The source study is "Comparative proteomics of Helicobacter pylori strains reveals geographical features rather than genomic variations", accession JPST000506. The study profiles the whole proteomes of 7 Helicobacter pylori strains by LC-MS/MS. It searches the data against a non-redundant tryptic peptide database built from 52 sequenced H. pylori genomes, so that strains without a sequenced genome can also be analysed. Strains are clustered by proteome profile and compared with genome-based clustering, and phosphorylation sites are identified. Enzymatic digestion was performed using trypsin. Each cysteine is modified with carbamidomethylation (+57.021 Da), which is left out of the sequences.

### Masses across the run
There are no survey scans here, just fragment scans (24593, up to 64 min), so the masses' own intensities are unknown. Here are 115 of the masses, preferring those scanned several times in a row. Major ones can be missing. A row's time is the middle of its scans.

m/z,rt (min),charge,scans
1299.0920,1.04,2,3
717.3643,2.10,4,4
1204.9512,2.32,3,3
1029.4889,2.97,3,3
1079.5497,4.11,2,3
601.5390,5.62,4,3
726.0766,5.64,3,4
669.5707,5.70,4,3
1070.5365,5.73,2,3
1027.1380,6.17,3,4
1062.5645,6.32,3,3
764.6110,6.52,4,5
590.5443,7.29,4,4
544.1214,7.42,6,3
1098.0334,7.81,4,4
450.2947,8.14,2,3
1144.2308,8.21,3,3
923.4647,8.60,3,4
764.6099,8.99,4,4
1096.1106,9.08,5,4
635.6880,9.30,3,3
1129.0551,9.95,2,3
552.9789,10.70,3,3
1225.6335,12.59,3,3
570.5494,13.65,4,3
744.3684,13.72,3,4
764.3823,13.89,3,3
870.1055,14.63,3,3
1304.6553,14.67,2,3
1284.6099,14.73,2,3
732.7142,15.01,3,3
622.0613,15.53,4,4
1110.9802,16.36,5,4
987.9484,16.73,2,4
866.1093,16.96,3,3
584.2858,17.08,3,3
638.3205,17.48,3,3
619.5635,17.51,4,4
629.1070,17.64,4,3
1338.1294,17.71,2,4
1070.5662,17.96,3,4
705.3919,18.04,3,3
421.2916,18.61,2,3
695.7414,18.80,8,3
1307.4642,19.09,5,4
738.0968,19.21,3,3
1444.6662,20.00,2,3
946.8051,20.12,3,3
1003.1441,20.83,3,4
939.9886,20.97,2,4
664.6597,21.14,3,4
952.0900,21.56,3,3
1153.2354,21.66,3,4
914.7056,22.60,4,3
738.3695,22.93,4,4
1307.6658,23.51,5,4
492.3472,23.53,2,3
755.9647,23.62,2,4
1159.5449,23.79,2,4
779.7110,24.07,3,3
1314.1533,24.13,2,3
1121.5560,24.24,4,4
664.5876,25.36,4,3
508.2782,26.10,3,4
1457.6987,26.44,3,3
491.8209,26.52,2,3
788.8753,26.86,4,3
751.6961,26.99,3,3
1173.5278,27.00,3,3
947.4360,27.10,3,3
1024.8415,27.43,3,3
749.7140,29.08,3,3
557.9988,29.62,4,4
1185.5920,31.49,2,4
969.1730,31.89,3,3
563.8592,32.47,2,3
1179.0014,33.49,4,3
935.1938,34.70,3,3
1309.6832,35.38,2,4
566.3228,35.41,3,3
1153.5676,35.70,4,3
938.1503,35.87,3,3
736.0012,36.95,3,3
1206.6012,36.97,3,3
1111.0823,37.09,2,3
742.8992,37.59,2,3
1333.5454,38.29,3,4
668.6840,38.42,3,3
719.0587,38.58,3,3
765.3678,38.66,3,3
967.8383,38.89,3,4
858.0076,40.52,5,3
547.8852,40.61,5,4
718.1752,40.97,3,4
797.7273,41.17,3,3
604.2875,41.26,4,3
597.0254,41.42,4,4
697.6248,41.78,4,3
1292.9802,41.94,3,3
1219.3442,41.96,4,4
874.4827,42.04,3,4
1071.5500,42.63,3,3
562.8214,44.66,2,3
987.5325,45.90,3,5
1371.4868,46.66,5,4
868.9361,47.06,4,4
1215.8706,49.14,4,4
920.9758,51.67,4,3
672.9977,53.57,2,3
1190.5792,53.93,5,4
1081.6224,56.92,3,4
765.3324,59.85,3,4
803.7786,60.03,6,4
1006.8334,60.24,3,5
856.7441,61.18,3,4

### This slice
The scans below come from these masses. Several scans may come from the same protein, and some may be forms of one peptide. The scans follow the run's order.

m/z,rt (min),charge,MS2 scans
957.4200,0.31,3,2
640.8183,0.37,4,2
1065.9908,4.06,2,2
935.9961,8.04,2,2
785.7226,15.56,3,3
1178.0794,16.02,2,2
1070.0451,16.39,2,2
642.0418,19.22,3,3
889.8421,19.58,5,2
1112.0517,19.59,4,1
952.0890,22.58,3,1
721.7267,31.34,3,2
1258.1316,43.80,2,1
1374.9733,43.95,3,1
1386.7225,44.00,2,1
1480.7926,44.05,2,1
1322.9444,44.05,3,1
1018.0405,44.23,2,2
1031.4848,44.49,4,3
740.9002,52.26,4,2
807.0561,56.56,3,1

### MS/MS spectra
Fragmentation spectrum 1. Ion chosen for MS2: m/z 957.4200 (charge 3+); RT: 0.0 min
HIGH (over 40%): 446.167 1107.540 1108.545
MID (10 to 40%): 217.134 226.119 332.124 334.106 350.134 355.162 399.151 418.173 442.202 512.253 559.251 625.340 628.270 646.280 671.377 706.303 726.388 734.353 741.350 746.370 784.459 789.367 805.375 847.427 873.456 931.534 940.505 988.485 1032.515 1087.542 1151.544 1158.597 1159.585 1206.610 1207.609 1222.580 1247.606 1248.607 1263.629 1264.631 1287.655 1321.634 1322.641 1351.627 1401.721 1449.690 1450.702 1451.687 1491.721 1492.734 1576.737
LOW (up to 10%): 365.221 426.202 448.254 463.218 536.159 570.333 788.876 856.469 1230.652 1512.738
Putative peptide: DSGWISLCTCNPQEAYDFTLM[Oxidation]AFK, 99%
From: 2-ketoisovalerate ferredoxin oxidoreductase (DD751_02655, A0A496H9H5)
Matched peaks: 350.134 = AYD internal, 355.162 = PQE internal, 365.221 = y3, 418.173 = a4, 426.202 = PQEA internal, 446.167 = b4, 448.254 = y4-CH4SO, 512.253 = y4, 536.159 = CTCN internal, 559.251 = b5, 625.340 = y5, 628.270 = b6-H2O, 646.280 = b6, 726.388 = y6, 741.350 = b7-H2O, 788.876 = y13^2, 873.456 = y7, 988.485 = y8, 1087.542 = y9-CH4SO, 1151.544 = y9, 1222.580 = y10, 1351.627 = y11, 1512.738 = y13-CH4SO, 1576.737 = y13
Likely interfering peptide: LPSVSFSVISMDLPFSQGQICGAEGIK [z=3] - 734.353 = y7, 1032.515 = y10, 1247.606 = y12, 1263.629 = b12, 1491.721 = y14

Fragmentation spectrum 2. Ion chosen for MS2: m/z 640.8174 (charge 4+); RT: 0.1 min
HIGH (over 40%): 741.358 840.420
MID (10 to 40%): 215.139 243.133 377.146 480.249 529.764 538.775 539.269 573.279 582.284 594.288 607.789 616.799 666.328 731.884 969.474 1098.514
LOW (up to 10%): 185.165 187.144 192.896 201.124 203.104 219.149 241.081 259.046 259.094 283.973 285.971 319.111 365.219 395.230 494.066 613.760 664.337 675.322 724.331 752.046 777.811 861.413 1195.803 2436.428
Putative peptide: AQLHHAIMSSSSVIEEVFNDFAK, 50%; else AQLHHAIM[Oxidation]SASSVIEEVFNDFAK, 35%
From: a variant or close relative of 2-ketoisovalerate ferredoxin oxidoreductase (DD751_02655, A0A496H9H5), if the peptide is right
Matched peaks for the first candidate: 201.124 = y2-NH3, 215.139 = IE-CO internal, 241.081 = EE-H2O internal, 243.133 = IE internal, 259.094 = EE internal, 365.219 = y3, 377.146 = FND internal, 480.249 = y4, 529.764 = b10-H2O^2, 538.775 = b10^2, 573.279 = b11-H2O^2, 582.284 = b11^2, 594.288 = y5, 616.799 = b12-H2O^2, 666.328 = b13-H2O^2, 675.322 = b13^2, 724.331 = y6-NH3, 731.884 = b14^2, 741.358 = y6, 840.420 = y7, 969.474 = y8, 1098.514 = y9

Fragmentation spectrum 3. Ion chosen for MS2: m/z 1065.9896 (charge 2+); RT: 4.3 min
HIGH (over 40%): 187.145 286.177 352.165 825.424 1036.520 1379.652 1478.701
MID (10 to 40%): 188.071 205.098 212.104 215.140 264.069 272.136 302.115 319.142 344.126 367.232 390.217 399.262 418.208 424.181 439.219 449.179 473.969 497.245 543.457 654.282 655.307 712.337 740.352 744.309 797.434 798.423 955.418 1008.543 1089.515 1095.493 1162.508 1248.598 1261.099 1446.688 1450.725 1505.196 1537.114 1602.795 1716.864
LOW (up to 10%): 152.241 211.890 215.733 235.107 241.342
Putative peptide: RDPQTNLPNPDMVWDFW, 99%
From: Catalase (katA, Q9ZKX5)
Matched peaks: 205.098 = y1, 272.136 = b2, 344.126 = PDM internal, 352.165 = y2, 424.181 = PNPD internal, 449.179 = y3-H2O, 497.245 = b4, 712.337 = b6, 825.424 = b7, 955.418 = b16-NH3^2, 1036.520 = b9, 1248.598 = b11, 1379.652 = b12, 1478.701 = b13

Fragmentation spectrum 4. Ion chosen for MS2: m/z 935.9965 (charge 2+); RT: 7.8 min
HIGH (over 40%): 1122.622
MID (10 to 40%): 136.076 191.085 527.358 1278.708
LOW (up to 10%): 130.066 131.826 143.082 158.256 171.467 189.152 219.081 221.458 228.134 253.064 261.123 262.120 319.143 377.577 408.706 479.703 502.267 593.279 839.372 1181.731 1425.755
Putative peptide: SMLNFGVPYLQVDFLK, 90%
From: Tat pathway signal protein (C2R72_07680, A0A2T6VL26)
Matched peaks: 136.076 = immonium Y, 191.085 = a2, 219.081 = b2, 228.134 = LN internal, 261.123 = PY internal, 262.120 = NF internal, 319.143 = NFG internal, 502.267 = PYLQ internal, 593.279 = b5, 1122.622 = y9, 1278.708 = y11, 1425.755 = y12

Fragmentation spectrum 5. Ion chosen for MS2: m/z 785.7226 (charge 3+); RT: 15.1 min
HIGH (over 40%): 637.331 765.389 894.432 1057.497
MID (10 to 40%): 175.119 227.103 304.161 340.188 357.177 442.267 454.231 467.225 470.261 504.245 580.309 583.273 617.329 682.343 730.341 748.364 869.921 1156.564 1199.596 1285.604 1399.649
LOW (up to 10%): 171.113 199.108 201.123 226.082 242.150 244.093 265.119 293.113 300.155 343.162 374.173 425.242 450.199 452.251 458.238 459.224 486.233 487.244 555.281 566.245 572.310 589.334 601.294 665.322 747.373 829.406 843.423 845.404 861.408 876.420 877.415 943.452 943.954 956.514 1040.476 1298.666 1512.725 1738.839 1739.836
Putative peptide: GLADIFPEINEVYEQGLYER, 99%
From: Probable chromosome-partitioning protein ParB (parB, O25758)
Matched peaks: 171.113 = b2, 175.119 = y1, 199.108 = PE-CO internal, 226.082 = NE-H2O internal, 227.103 = PE internal, 242.150 = b3, 244.093 = NE internal, 265.119 = YE-CO internal, 293.113 = YE internal, 300.155 = LAD internal, 304.161 = y2, 340.188 = PEI internal, 343.162 = NEV internal, 357.177 = b4, 374.173 = FPE internal, 442.267 = a5, 450.199 = y3-NH3, 452.251 = b5-H2O, 454.231 = PEIN internal, 467.225 = y3, 470.261 = b5, 580.309 = y4, 583.273 = PEINE internal, 589.334 = a6, 617.329 = b6, 637.331 = y5, 682.343 = PEINEV internal, 747.373 = y6-H2O, 748.364 = y6-NH3, 765.389 = y6, 843.423 = b8, 861.408 = y14-NH3^2, 869.921 = y14^2, 876.420 = y7-H2O, 894.432 = y7, 943.452 = y15^2, 943.954 = y15^2 isotope, 956.514 = b9, 1040.476 = y8-NH3, 1057.497 = y8, 1156.564 = y9, 1199.596 = b11, 1285.604 = y10, 1298.666 = b12, 1399.649 = y11, 1512.725 = y12, 1738.839 = y14, 1739.836 = y14 isotope

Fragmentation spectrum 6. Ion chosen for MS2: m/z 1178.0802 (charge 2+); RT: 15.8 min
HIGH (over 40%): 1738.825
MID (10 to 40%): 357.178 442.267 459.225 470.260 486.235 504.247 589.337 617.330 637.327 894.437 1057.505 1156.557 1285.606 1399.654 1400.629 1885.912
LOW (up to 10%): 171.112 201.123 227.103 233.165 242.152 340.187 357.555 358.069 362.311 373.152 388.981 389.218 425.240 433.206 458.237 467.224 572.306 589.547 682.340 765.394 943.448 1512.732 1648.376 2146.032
The same neutral mass as scan 5, at another charge. Recurring here: scan 5's y7, y8, y9, y10, y11, y12, y14 and y15^2.
Putative peptide: GLADIFPEINEVYEQGLYER, 99%
From: Probable chromosome-partitioning protein ParB (parB, O25758)
Matched peaks: 171.112 = b2, 227.103 = PE internal, 242.152 = b3, 340.187 = PEI internal, 357.178 = b4, 442.267 = a5, 467.224 = y3, 470.260 = b5, 589.337 = a6, 617.330 = b6, 637.327 = y5, 682.340 = PEINEV internal, 765.394 = y6, 894.437 = y7, 943.448 = y15^2, 1057.505 = y8, 1156.557 = y9, 1285.606 = y10, 1399.654 = y11, 1512.732 = y12, 1738.825 = y14, 1885.912 = y15

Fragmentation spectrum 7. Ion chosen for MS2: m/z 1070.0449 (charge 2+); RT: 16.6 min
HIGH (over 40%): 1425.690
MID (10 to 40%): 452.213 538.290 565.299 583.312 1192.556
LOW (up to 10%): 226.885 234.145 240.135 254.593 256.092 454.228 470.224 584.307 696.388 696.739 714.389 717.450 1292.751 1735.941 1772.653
Putative peptide: unidentified

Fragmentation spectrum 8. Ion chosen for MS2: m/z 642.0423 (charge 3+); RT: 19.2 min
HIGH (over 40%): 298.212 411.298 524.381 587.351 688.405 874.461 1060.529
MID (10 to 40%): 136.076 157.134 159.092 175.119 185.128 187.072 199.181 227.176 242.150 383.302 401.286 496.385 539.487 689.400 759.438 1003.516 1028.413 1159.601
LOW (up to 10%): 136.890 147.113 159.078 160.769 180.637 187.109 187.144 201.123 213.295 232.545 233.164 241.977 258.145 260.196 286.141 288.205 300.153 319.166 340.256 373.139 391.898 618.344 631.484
Putative peptide: IAILLIQVGEDATGEILR, 99%
From: Flagellar motor switch protein FliG (fliG, A0A7K1NYP5)
Matched peaks: 157.134 = a2, 159.078 = TG internal, 175.119 = y1, 185.128 = b2, 187.072 = GE internal, 199.181 = IL-CO internal, 227.176 = IL internal, 242.150 = IQ internal, 286.141 = VGE internal, 288.205 = y2, 298.212 = b3, 300.153 = GEI internal, 373.139 = GEDA internal, 383.302 = a4, 401.286 = y3, 411.298 = b4, 496.385 = a5, 524.381 = b5, 587.351 = y5, 688.405 = y6, 759.438 = y7, 874.461 = y8, 1003.516 = y9, 1060.529 = y10, 1159.601 = y11

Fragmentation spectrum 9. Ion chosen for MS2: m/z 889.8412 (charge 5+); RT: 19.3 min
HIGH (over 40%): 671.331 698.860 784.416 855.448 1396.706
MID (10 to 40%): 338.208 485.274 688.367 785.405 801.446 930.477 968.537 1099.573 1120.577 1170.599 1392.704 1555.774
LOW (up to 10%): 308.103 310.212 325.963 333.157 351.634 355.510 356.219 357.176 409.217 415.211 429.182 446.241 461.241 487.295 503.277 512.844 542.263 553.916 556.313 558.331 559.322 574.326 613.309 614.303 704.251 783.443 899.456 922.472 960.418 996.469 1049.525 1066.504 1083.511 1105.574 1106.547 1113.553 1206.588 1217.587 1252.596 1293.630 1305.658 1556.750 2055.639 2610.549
Putative peptide: EILFANLETADNYYSSLQSEHINSPLVPEAMLALGQAHMK, 90%
From: Outer membrane protein assembly factor BamD (bamD, O25930)
Matched peaks: 310.212 = PLV internal, 333.157 = FAN internal, 338.208 = b3-H2O, 356.219 = b3, 357.176 = NLE internal, 415.211 = y3, 429.182 = PEAM internal, 446.241 = LFAN internal, 485.274 = b4-H2O, 503.277 = b4, 542.263 = PEAML internal, 556.313 = b5-H2O, 574.326 = b5, 614.303 = y5, 671.331 = y6, 688.367 = b6, 698.860 = y13^2, 783.443 = b7-H2O, 784.416 = y7, 801.446 = b7, 855.448 = y8, 930.477 = b8, 968.537 = y9, 1099.573 = y10, 1170.599 = y11, 1217.587 = b11, 1396.706 = y13

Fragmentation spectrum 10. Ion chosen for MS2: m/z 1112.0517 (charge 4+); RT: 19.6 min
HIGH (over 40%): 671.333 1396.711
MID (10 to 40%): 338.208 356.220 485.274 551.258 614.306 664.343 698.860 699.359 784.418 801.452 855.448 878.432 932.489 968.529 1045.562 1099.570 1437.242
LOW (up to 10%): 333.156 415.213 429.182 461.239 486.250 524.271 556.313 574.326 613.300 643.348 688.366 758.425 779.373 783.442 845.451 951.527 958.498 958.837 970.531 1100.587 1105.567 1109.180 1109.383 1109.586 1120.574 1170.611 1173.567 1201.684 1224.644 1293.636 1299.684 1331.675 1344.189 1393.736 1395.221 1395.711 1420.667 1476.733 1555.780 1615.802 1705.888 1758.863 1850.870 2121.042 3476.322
The same neutral mass as scan 9, at another charge and at about the same time. Shared peaks include that scan's y6, y7, y8, y9, y10, y11, y13 and y13^2.
Putative peptide: EILFANLETADNYYSSLQSEHINSPLVPEAMLALGQAHMK, 90%
From: Outer membrane protein assembly factor BamD (bamD, O25930)
Matched peaks: 333.156 = FAN internal, 338.208 = b3-H2O, 356.220 = b3, 415.213 = y3, 429.182 = PEAM internal, 485.274 = b4-H2O, 486.250 = y4, 556.313 = b5-H2O, 574.326 = b5, 613.300 = PEAMLA internal, 614.306 = y5, 671.333 = y6, 688.366 = b6, 698.860 = y13^2, 699.359 = y13^2 isotope, 783.442 = b7-H2O, 784.418 = y7, 801.452 = b7, 855.448 = y8, 968.529 = y9, 1099.570 = y10, 1170.611 = y11, 1396.711 = y13, 1705.888 = y16

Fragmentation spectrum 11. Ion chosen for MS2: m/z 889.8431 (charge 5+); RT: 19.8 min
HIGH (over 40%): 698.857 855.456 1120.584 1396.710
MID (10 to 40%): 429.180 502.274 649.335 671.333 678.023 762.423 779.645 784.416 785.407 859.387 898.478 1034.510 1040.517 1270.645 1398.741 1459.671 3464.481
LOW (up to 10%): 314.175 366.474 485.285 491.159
Same neutral mass as scan 10, in a different charge state and at about the same time. The peaks in common include scan 10's y6, y7, y8, y13 and y13^2.
Putative peptide: EILFANLETADNYYSSLQSEHINSPLVPEAMLALGQAHMK, 60%
From: Outer membrane protein assembly factor BamD (bamD, O25930), if the peptide is right
Matched peaks: 429.180 = PEAM internal, 485.285 = b4-H2O, 671.333 = y6, 698.857 = y13^2, 784.416 = y7, 855.456 = y8, 1396.710 = y13

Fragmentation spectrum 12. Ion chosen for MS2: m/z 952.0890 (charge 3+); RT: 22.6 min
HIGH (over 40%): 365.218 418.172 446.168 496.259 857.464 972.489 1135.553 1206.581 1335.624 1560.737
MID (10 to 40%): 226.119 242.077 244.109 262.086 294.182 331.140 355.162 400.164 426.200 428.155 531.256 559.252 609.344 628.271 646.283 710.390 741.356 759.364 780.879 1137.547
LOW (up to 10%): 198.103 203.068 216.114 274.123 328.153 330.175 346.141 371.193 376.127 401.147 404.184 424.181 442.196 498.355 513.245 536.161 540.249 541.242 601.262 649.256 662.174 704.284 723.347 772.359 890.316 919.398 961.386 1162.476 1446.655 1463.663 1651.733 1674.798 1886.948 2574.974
Compared with scan 1, the neutral mass is about 15.99 Da lighter. The peaks in common include scan 1's b4, b5, b6 and y3. Shifted by that mass: that scan's y4 to 496.259, y5 to 609.344, y6 to 710.390, y7 to 857.464, y8 to 972.489.
Putative peptide: DSGWISLCTCNPQEAYDFTLMAFK, 99%
From: 2-ketoisovalerate ferredoxin oxidoreductase (DD751_02655, A0A496H9H5)
Matched peaks: 203.068 = b2, 216.114 = GW-CO internal, 226.119 = PQ internal, 242.077 = b3-H2O, 244.109 = GW internal, 262.086 = CT internal, 274.123 = LC internal, 294.182 = y2, 331.140 = SGW internal, 355.162 = PQE internal, 365.218 = y3, 376.127 = TCN internal, 418.172 = a4, 426.200 = PQEA internal, 428.155 = b4-H2O, 446.168 = b4, 496.259 = y4, 531.256 = a5, 536.161 = CTCN internal, 541.242 = b5-H2O, 559.252 = b5, 609.344 = y5, 628.271 = b6-H2O, 646.283 = b6, 710.390 = y6, 723.347 = y12-H2O^2, 741.356 = b7-H2O, 759.364 = b7, 772.359 = y13-NH3^2, 780.879 = y13^2, 857.464 = y7, 919.398 = b8, 972.489 = y8, 1135.553 = y9, 1162.476 = b10-H2O, 1206.581 = y10, 1335.624 = y11, 1446.655 = y12-NH3, 1560.737 = y13, 1674.798 = y14

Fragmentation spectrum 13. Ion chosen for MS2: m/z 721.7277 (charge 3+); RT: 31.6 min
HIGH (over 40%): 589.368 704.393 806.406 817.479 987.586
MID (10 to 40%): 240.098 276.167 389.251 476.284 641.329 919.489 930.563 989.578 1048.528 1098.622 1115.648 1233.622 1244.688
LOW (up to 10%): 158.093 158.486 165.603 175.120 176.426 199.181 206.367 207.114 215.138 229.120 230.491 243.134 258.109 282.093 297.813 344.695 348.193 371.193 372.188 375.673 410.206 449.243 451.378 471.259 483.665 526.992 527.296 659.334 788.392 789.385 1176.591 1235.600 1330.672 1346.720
Putative peptide: KNEVTSFIEQGLLDLSITR, 99%
From: Methionine--tRNA ligase (metG, A0ABD7CCK1)
Matched peaks: 158.093 = y1-NH3, 175.120 = y1, 215.138 = IT internal, 229.120 = EV internal, 240.098 = EQ-H2O internal, 243.134 = IE internal, 258.109 = EQ internal, 276.167 = y2, 348.193 = SFI internal, 371.193 = IEQ internal, 372.188 = b3, 389.251 = y3, 449.243 = TSFI internal, 471.259 = b4, 476.284 = y4, 589.368 = y5, 641.329 = b6-H2O, 659.334 = b6, 704.393 = y6, 788.392 = b7-H2O, 789.385 = b7-NH3, 806.406 = b7, 817.479 = y7, 919.489 = b8, 930.563 = y8, 987.586 = y9, 1048.528 = b9, 1098.622 = y10-NH3, 1115.648 = y10, 1176.591 = b10, 1233.622 = b11, 1244.688 = y11

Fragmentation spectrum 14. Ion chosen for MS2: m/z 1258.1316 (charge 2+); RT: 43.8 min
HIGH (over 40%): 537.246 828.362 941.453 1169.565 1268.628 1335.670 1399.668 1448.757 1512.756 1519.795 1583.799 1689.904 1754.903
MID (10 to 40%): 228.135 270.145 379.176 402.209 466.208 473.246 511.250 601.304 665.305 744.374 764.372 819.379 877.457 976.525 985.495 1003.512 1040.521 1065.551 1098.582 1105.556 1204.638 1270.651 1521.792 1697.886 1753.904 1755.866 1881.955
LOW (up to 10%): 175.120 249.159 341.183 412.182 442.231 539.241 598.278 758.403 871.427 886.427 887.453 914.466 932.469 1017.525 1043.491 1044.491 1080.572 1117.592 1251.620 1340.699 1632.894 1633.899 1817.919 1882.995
Putative peptide: VSTATSSQGLALMVEVLYQASGM[Oxidation]R, 99%
From: 2-ketoisovalerate ferredoxin oxidoreductase (DD751_02655, A0A496H9H5)
Matched peaks: 175.120 = y1, 270.145 = b3-H2O, 341.183 = b4-H2O, 379.176 = y3, 402.209 = y4-CH4SO, 442.231 = b5-H2O, 466.208 = y4, 473.246 = y5-CH4SO, 537.246 = y5, 601.304 = y6-CH4SO, 665.305 = y6, 764.372 = y7-CH4SO, 819.379 = b9, 828.362 = y7, 877.457 = y16^2, 914.466 = b10-H2O, 932.469 = b10, 941.453 = y8, 976.525 = y9-CH4SO, 985.495 = b11-H2O, 1003.512 = b11, 1040.521 = y9, 1098.582 = b12-H2O, 1105.556 = y21-H2O^2, 1169.565 = y10, 1204.638 = y11-CH4SO, 1251.620 = y11-NH3, 1268.628 = y11, 1335.670 = y12-CH4SO, 1399.668 = y12, 1448.757 = y13-CH4SO, 1512.756 = y13, 1519.795 = y14-CH4SO, 1583.799 = y14, 1689.904 = y16-CH4SO, 1753.904 = y16, 1754.903 = y16 isotope, 1881.955 = y17

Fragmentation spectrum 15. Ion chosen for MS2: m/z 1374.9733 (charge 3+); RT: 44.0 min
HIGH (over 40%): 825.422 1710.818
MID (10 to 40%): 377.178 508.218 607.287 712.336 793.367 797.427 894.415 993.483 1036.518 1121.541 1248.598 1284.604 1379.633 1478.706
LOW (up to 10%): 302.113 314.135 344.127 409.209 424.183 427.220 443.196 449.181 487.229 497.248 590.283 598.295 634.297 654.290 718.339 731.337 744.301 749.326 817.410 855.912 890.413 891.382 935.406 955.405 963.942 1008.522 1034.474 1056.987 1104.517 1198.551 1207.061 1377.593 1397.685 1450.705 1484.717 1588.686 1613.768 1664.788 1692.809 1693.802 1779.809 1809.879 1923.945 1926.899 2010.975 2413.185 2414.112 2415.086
Relative to scan 3, the neutral mass is about 1991.93 Da heavier. Shared peaks include that scan's b4, b6, b7, b9, b11, b12 and b13.
Putative peptide: RDPQTNLPNPDMVWDFWSNVPESLYQVTWVMSDR, 99%
From: Catalase (katA, Q9ZKX5)
Matched peaks: 302.113 = WD internal, 314.135 = PES internal, 344.127 = PDM internal, 377.178 = y3, 424.183 = PNPD internal, 427.220 = PESL internal, 443.196 = PDMV internal, 449.181 = WDF internal, 487.229 = WSNV internal, 497.248 = b4, 508.218 = y4, 590.283 = PESLY internal, 598.295 = b5, 607.287 = y5, 634.297 = y10-NH3^2, 654.290 = PNPDMV internal, 712.336 = b6, 718.339 = PESLYQ internal, 731.337 = b13-NH3^2, 744.301 = PDMVWD internal, 793.367 = y6, 797.427 = a7, 825.422 = b7, 855.912 = y14^2, 890.413 = b15^2, 894.415 = y7, 963.942 = b16^2, 993.483 = y8, 1008.522 = a9, 1036.518 = b9, 1056.987 = b17^2, 1104.517 = y9-NH3, 1121.541 = y9, 1198.551 = b20-NH3^2, 1207.061 = b20^2, 1248.598 = b11, 1284.604 = y10, 1379.633 = b12, 1397.685 = y11, 1450.705 = a13, 1478.706 = b13, 1484.717 = y12, 1613.768 = y13, 1664.788 = b14, 1692.809 = y14-H2O, 1693.802 = y14-NH3, 1710.818 = y14, 1779.809 = b15, 1809.879 = y15, 1923.945 = y16, 2010.975 = y17

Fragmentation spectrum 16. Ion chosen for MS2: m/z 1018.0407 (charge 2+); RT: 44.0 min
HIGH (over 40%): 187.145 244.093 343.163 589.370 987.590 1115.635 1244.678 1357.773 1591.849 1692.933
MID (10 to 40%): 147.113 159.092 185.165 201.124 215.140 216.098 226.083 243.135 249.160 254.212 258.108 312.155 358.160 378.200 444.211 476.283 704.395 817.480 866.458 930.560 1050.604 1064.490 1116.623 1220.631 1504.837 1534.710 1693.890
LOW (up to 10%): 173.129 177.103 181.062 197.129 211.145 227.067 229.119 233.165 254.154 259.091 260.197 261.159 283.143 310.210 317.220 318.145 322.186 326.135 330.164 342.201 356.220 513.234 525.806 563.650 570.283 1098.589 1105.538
Compared with scan 13, the neutral mass is about 128.09 Da lighter. The peaks in common include scan 13's y4, y5, y6, y7, y8, y9, y10 and y11. Moved by the same mass: that scan's b3 to 244.093 (b2 here), b4 to 343.163 (b3 here).
Putative peptide: NEVTSFIEQGLLDLSITR, 99%
From: Methionine--tRNA ligase (metG, A0ABD7CCK1)
Matched peaks: 173.129 = VT-CO internal, 187.145 = IT-CO internal, 197.129 = IT-H2O internal, 201.124 = VT internal, 215.140 = IT internal, 216.098 = a2, 226.083 = b2-H2O, 227.067 = b2-NH3, 229.119 = EV internal, 233.165 = FI-CO internal, 243.135 = IE internal, 244.093 = b2, 258.108 = EQ internal, 261.159 = FI internal, 312.155 = EVT-H2O internal, 326.135 = b3-NH3, 330.164 = EVT internal, 342.201 = LLD internal, 343.163 = b3, 444.211 = b4, 476.283 = y4, 513.234 = b5-H2O, 589.370 = y5, 704.395 = y6, 817.480 = y7, 930.560 = y8, 987.590 = y9, 1115.635 = y10, 1244.678 = y11, 1357.773 = y12, 1504.837 = y13, 1591.849 = y14, 1692.933 = y15

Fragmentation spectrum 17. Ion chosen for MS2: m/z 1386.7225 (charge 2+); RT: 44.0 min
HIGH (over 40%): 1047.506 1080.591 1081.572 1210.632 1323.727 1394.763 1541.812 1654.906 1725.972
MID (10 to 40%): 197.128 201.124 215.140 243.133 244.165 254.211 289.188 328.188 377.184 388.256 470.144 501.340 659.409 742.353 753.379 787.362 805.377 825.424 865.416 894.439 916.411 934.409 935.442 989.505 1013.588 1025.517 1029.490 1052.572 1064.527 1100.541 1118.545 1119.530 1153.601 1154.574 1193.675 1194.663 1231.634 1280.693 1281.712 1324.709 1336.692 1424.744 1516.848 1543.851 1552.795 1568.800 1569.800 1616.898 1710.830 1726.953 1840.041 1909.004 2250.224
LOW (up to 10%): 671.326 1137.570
Putative peptide: TFQLEDAEIAIFALGTTYESAIVAAK, 99%
From: 2-ketoisovalerate ferredoxin oxidoreductase (DD751_02655, A0A496H9H5)
Matched peaks: 201.124 = y2-NH3, 215.140 = LE-CO internal, 243.133 = LE internal, 289.188 = y3, 377.184 = b3, 388.256 = y4, 501.340 = y5, 659.409 = y7, 787.362 = b7-H2O, 805.377 = b7, 916.411 = b8-H2O, 934.409 = b8, 1029.490 = b9-H2O, 1047.506 = b9, 1052.572 = y10, 1100.541 = b10-H2O, 1118.545 = b10, 1153.601 = y11, 1210.632 = y12, 1231.634 = b11, 1323.727 = y13, 1394.763 = y14, 1541.812 = y15, 1654.906 = y16, 1725.972 = y17

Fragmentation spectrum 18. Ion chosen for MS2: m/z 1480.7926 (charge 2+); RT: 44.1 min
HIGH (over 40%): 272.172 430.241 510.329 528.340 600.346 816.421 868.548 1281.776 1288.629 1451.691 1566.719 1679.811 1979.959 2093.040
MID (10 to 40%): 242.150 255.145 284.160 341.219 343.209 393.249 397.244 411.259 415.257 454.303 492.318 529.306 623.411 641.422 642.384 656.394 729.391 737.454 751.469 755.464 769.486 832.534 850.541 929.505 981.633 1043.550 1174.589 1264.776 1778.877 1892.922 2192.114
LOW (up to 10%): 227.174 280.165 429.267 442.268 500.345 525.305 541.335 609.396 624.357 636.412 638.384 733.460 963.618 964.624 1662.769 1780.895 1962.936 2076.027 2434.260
Putative peptide: IITTVLQVISNVIDYNMNISEAVSAPR, 99%
From: Glutathione hydrolase proenzyme (ggt, A0AB74KMT0)
Matched peaks: 227.174 = b2, 242.150 = LQ internal, 255.145 = y2-NH3, 272.172 = y2, 341.219 = VLQ internal, 343.209 = y3, 411.259 = b4-H2O, 415.257 = ITTV internal, 429.267 = b4, 430.241 = y4, 442.268 = TVLQ internal, 454.303 = LQVI internal, 500.345 = a5, 510.329 = b5-H2O, 528.340 = b5, 529.306 = y5, 600.346 = y6, 623.411 = b6-H2O, 641.422 = b6, 729.391 = y7, 751.469 = b7-H2O, 769.486 = b7, 816.421 = y8, 850.541 = b8-H2O, 868.548 = b8, 929.505 = y9, 963.618 = b9-H2O, 964.624 = b9-H2O isotope, 981.633 = b9, 1043.550 = y10, 1174.589 = y11, 1281.776 = b12, 1288.629 = y12, 1451.691 = y13, 1566.719 = y14, 1662.769 = y15-NH3, 1679.811 = y15, 1778.877 = y16, 1892.922 = y17, 1962.936 = y18-NH3, 1979.959 = y18, 2076.027 = y19-NH3, 2093.040 = y19, 2192.114 = y20

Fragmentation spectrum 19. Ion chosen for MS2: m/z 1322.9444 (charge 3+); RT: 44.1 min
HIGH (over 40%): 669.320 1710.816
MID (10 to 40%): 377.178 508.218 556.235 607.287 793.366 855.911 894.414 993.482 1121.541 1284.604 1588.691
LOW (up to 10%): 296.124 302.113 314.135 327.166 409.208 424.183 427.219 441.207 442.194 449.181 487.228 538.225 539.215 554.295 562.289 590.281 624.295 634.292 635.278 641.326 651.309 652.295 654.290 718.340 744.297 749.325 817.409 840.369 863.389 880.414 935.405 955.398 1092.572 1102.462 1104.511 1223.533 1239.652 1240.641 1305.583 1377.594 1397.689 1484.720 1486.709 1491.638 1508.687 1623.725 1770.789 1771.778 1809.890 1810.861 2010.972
Against scan 15, the neutral mass is about 156.09 Da lighter. The peaks in common include scan 15's y9, y10, y11, y12, y14, y14^2, y15 and y17. Shifted by that mass: scan 15's b7 to 669.320 (b6 here), b9 to 880.414 (b8 here), b12 to 1223.533 (b11 here), b14 to 1508.687 (b13 here), b15 to 1623.725 (b14 here).
Putative peptide: DPQTNLPNPDMVWDFWSNVPESLYQVTWVMSDR, 95%
From: Catalase (katA, Q9ZKX5)
Matched peaks: 296.124 = PES-H2O internal, 302.113 = WD internal, 314.135 = PES internal, 327.166 = PQT internal, 377.178 = y3, 424.183 = b4-H2O, 427.219 = PESL internal, 441.207 = PQTN internal, 442.194 = b4, 449.181 = WDF internal, 487.228 = WSNV internal, 508.218 = y4, 538.225 = b5-H2O, 539.215 = b5-NH3, 554.295 = PQTNL internal, 556.235 = b5, 590.281 = PESLY internal, 607.287 = y5, 634.292 = y10-NH3^2, 641.326 = a6, 651.309 = b6-H2O, 652.295 = b6-NH3, 654.290 = PNPDMV internal, 669.320 = b6, 718.340 = PESLYQ internal, 744.297 = PDMVWD internal, 793.366 = y6, 855.911 = y14^2, 863.389 = b8-NH3, 880.414 = b8, 894.414 = y7, 993.482 = y8, 1104.511 = y9-NH3, 1121.541 = y9, 1223.533 = b11, 1284.604 = y10, 1305.583 = b12-NH3, 1397.689 = y11, 1484.720 = y12, 1508.687 = b13, 1623.725 = b14, 1710.816 = y14, 1770.789 = b15, 1771.778 = b15 isotope, 1809.890 = y15, 2010.972 = y17

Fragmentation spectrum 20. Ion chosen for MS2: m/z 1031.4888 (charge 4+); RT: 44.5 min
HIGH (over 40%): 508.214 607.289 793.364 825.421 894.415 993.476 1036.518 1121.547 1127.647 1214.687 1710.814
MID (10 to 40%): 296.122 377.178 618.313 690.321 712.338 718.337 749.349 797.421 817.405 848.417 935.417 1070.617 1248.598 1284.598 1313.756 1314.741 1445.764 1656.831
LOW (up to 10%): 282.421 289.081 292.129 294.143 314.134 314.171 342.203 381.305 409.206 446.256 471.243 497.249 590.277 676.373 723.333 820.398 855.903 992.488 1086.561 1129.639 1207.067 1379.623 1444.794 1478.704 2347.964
Same neutral mass as scan 15, in a different charge state. Shared peaks include scan 15's y5, y6, y7, y8, y9, y10, y14 and y14^2.
Putative peptide: RDPQTNLPNPDMVWDFWSNVPESLYQVTWVMSDR, 90%
From: Catalase (katA, Q9ZKX5)
Matched peaks: 292.129 = YQ internal, 296.122 = PES-H2O internal, 314.134 = PES internal, 377.178 = y3, 497.249 = b4, 508.214 = y4, 607.289 = y5, 690.321 = b12^2, 712.338 = b6, 718.337 = PESLYQ internal, 793.364 = y6, 797.421 = a7, 825.421 = b7, 855.903 = y14^2, 894.415 = y7, 993.476 = y8, 1036.518 = b9, 1121.547 = y9, 1207.067 = b20^2, 1248.598 = b11, 1284.598 = y10, 1379.623 = b12, 1478.704 = b13, 1710.814 = y14

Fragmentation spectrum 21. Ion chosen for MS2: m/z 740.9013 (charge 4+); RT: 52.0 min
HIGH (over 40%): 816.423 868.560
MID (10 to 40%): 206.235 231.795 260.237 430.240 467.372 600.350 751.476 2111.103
The same neutral mass as scan 18, at another charge, but 8 min later. Recurring here: that scan's b8, y4, y6 and y8.
Putative peptide: IITTVLQVISNVIDYNMNISEAVSAPR, 60%
From: Glutathione hydrolase proenzyme (ggt, A0AB74KMT0), if the peptide is right
Matched peaks: 430.240 = y4, 600.350 = y6, 751.476 = b7-H2O, 816.423 = y8, 868.560 = b8

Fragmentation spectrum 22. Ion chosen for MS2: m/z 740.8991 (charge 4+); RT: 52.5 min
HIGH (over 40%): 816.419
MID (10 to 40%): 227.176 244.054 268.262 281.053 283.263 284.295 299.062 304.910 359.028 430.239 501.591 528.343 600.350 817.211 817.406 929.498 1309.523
The same neutral mass as scan 18, in a different charge state, but 8 min later. Shared peaks include that scan's b2, b5, y4, y6, y8 and y9.
Putative peptide: IITTVLQVISNVIDYNMNISEAVSAPR, 60%
From: Glutathione hydrolase proenzyme (ggt, A0AB74KMT0), if the peptide is right
Matched peaks: 227.176 = b2, 430.239 = y4, 528.343 = b5, 600.350 = y6, 816.419 = y8, 929.498 = y9

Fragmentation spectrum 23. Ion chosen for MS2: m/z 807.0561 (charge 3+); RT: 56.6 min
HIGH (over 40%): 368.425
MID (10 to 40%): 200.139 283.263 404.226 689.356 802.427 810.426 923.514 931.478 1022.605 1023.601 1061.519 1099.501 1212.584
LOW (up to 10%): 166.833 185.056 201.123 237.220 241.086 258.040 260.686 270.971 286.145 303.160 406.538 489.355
Putative peptide: DMTIVHLCEIFEEINEDALK, 90%
From: 2-ketoisovalerate ferredoxin oxidoreductase (DD751_02655, A0A496H9H5)
Matched peaks: 689.356 = y6, 802.427 = y7, 810.426 = b7, 931.478 = y8, 1099.501 = b9, 1212.584 = b10

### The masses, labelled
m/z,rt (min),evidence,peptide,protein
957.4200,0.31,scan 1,DSGWISLCTCNPQEAYDFTLM[Oxidation]AFK,2-ketoisovalerate ferredoxin oxidoreductase (A0A496H9H5)
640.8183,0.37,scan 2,AQLHHAIMSSSSVIEEVFNDFAK (uncertain),"a variant or close relative of 2-ketoisovalerate ferredoxin oxidoreductase (A0A496H9H5), if the peptide is right"
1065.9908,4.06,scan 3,RDPQTNLPNPDMVWDFW,katA
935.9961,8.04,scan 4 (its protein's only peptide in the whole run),SMLNFGVPYLQVDFLK,Tat pathway signal protein (A0A2T6VL26) (rests on one peptide)
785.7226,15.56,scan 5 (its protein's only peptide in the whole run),GLADIFPEINEVYEQGLYER,parB (rests on one peptide)
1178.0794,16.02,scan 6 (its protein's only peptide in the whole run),GLADIFPEINEVYEQGLYER,parB (rests on one peptide)
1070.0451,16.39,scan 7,not assigned,-
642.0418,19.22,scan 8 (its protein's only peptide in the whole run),IAILLIQVGEDATGEILR,fliG (rests on one peptide)
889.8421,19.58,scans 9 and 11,EILFANLETADNYYSSLQSEHINSPLVPEAMLALGQAHMK,bamD
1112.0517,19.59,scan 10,EILFANLETADNYYSSLQSEHINSPLVPEAMLALGQAHMK,bamD
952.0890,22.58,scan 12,DSGWISLCTCNPQEAYDFTLMAFK,2-ketoisovalerate ferredoxin oxidoreductase (A0A496H9H5)
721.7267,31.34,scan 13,KNEVTSFIEQGLLDLSITR,metG
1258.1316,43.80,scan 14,VSTATSSQGLALMVEVLYQASGM[Oxidation]R,2-ketoisovalerate ferredoxin oxidoreductase (A0A496H9H5)
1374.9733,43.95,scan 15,RDPQTNLPNPDMVWDFWSNVPESLYQVTWVMSDR,katA
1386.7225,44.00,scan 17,TFQLEDAEIAIFALGTTYESAIVAAK,2-ketoisovalerate ferredoxin oxidoreductase (A0A496H9H5)
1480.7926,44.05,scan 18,IITTVLQVISNVIDYNMNISEAVSAPR,ggt
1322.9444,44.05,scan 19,DPQTNLPNPDMVWDFWSNVPESLYQVTWVMSDR,katA
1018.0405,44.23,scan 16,NEVTSFIEQGLLDLSITR,metG
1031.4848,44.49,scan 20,RDPQTNLPNPDMVWDFWSNVPESLYQVTWVMSDR,katA
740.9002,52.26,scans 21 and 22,IITTVLQVISNVIDYNMNISEAVSAPR (uncertain),"ggt, if the peptide is right"
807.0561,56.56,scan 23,DMTIVHLCEIFEEINEDALK,2-ketoisovalerate ferredoxin oxidoreductase (A0A496H9H5)

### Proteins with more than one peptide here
- Scans 1, 12, 14, 17 and 23: 4 peptides of 2-ketoisovalerate ferredoxin oxidoreductase (DD751_02655, A0A496H9H5). These scans cover residues 82-105, 135-158, 262-287 and 367-386 of its 407 residues. Scan 2 may belong here too.
- Scans 3, 15, 19 and 20: 3 peptides of Catalase (katA, Q9ZKX5). These scans cover residues 151-184 of its 505 residues.
- Scans 13 and 16: 2 peptides of Methionine--tRNA ligase (metG, A0ABD7CCK1). These scans cover residues 190-208 of its 653 residues.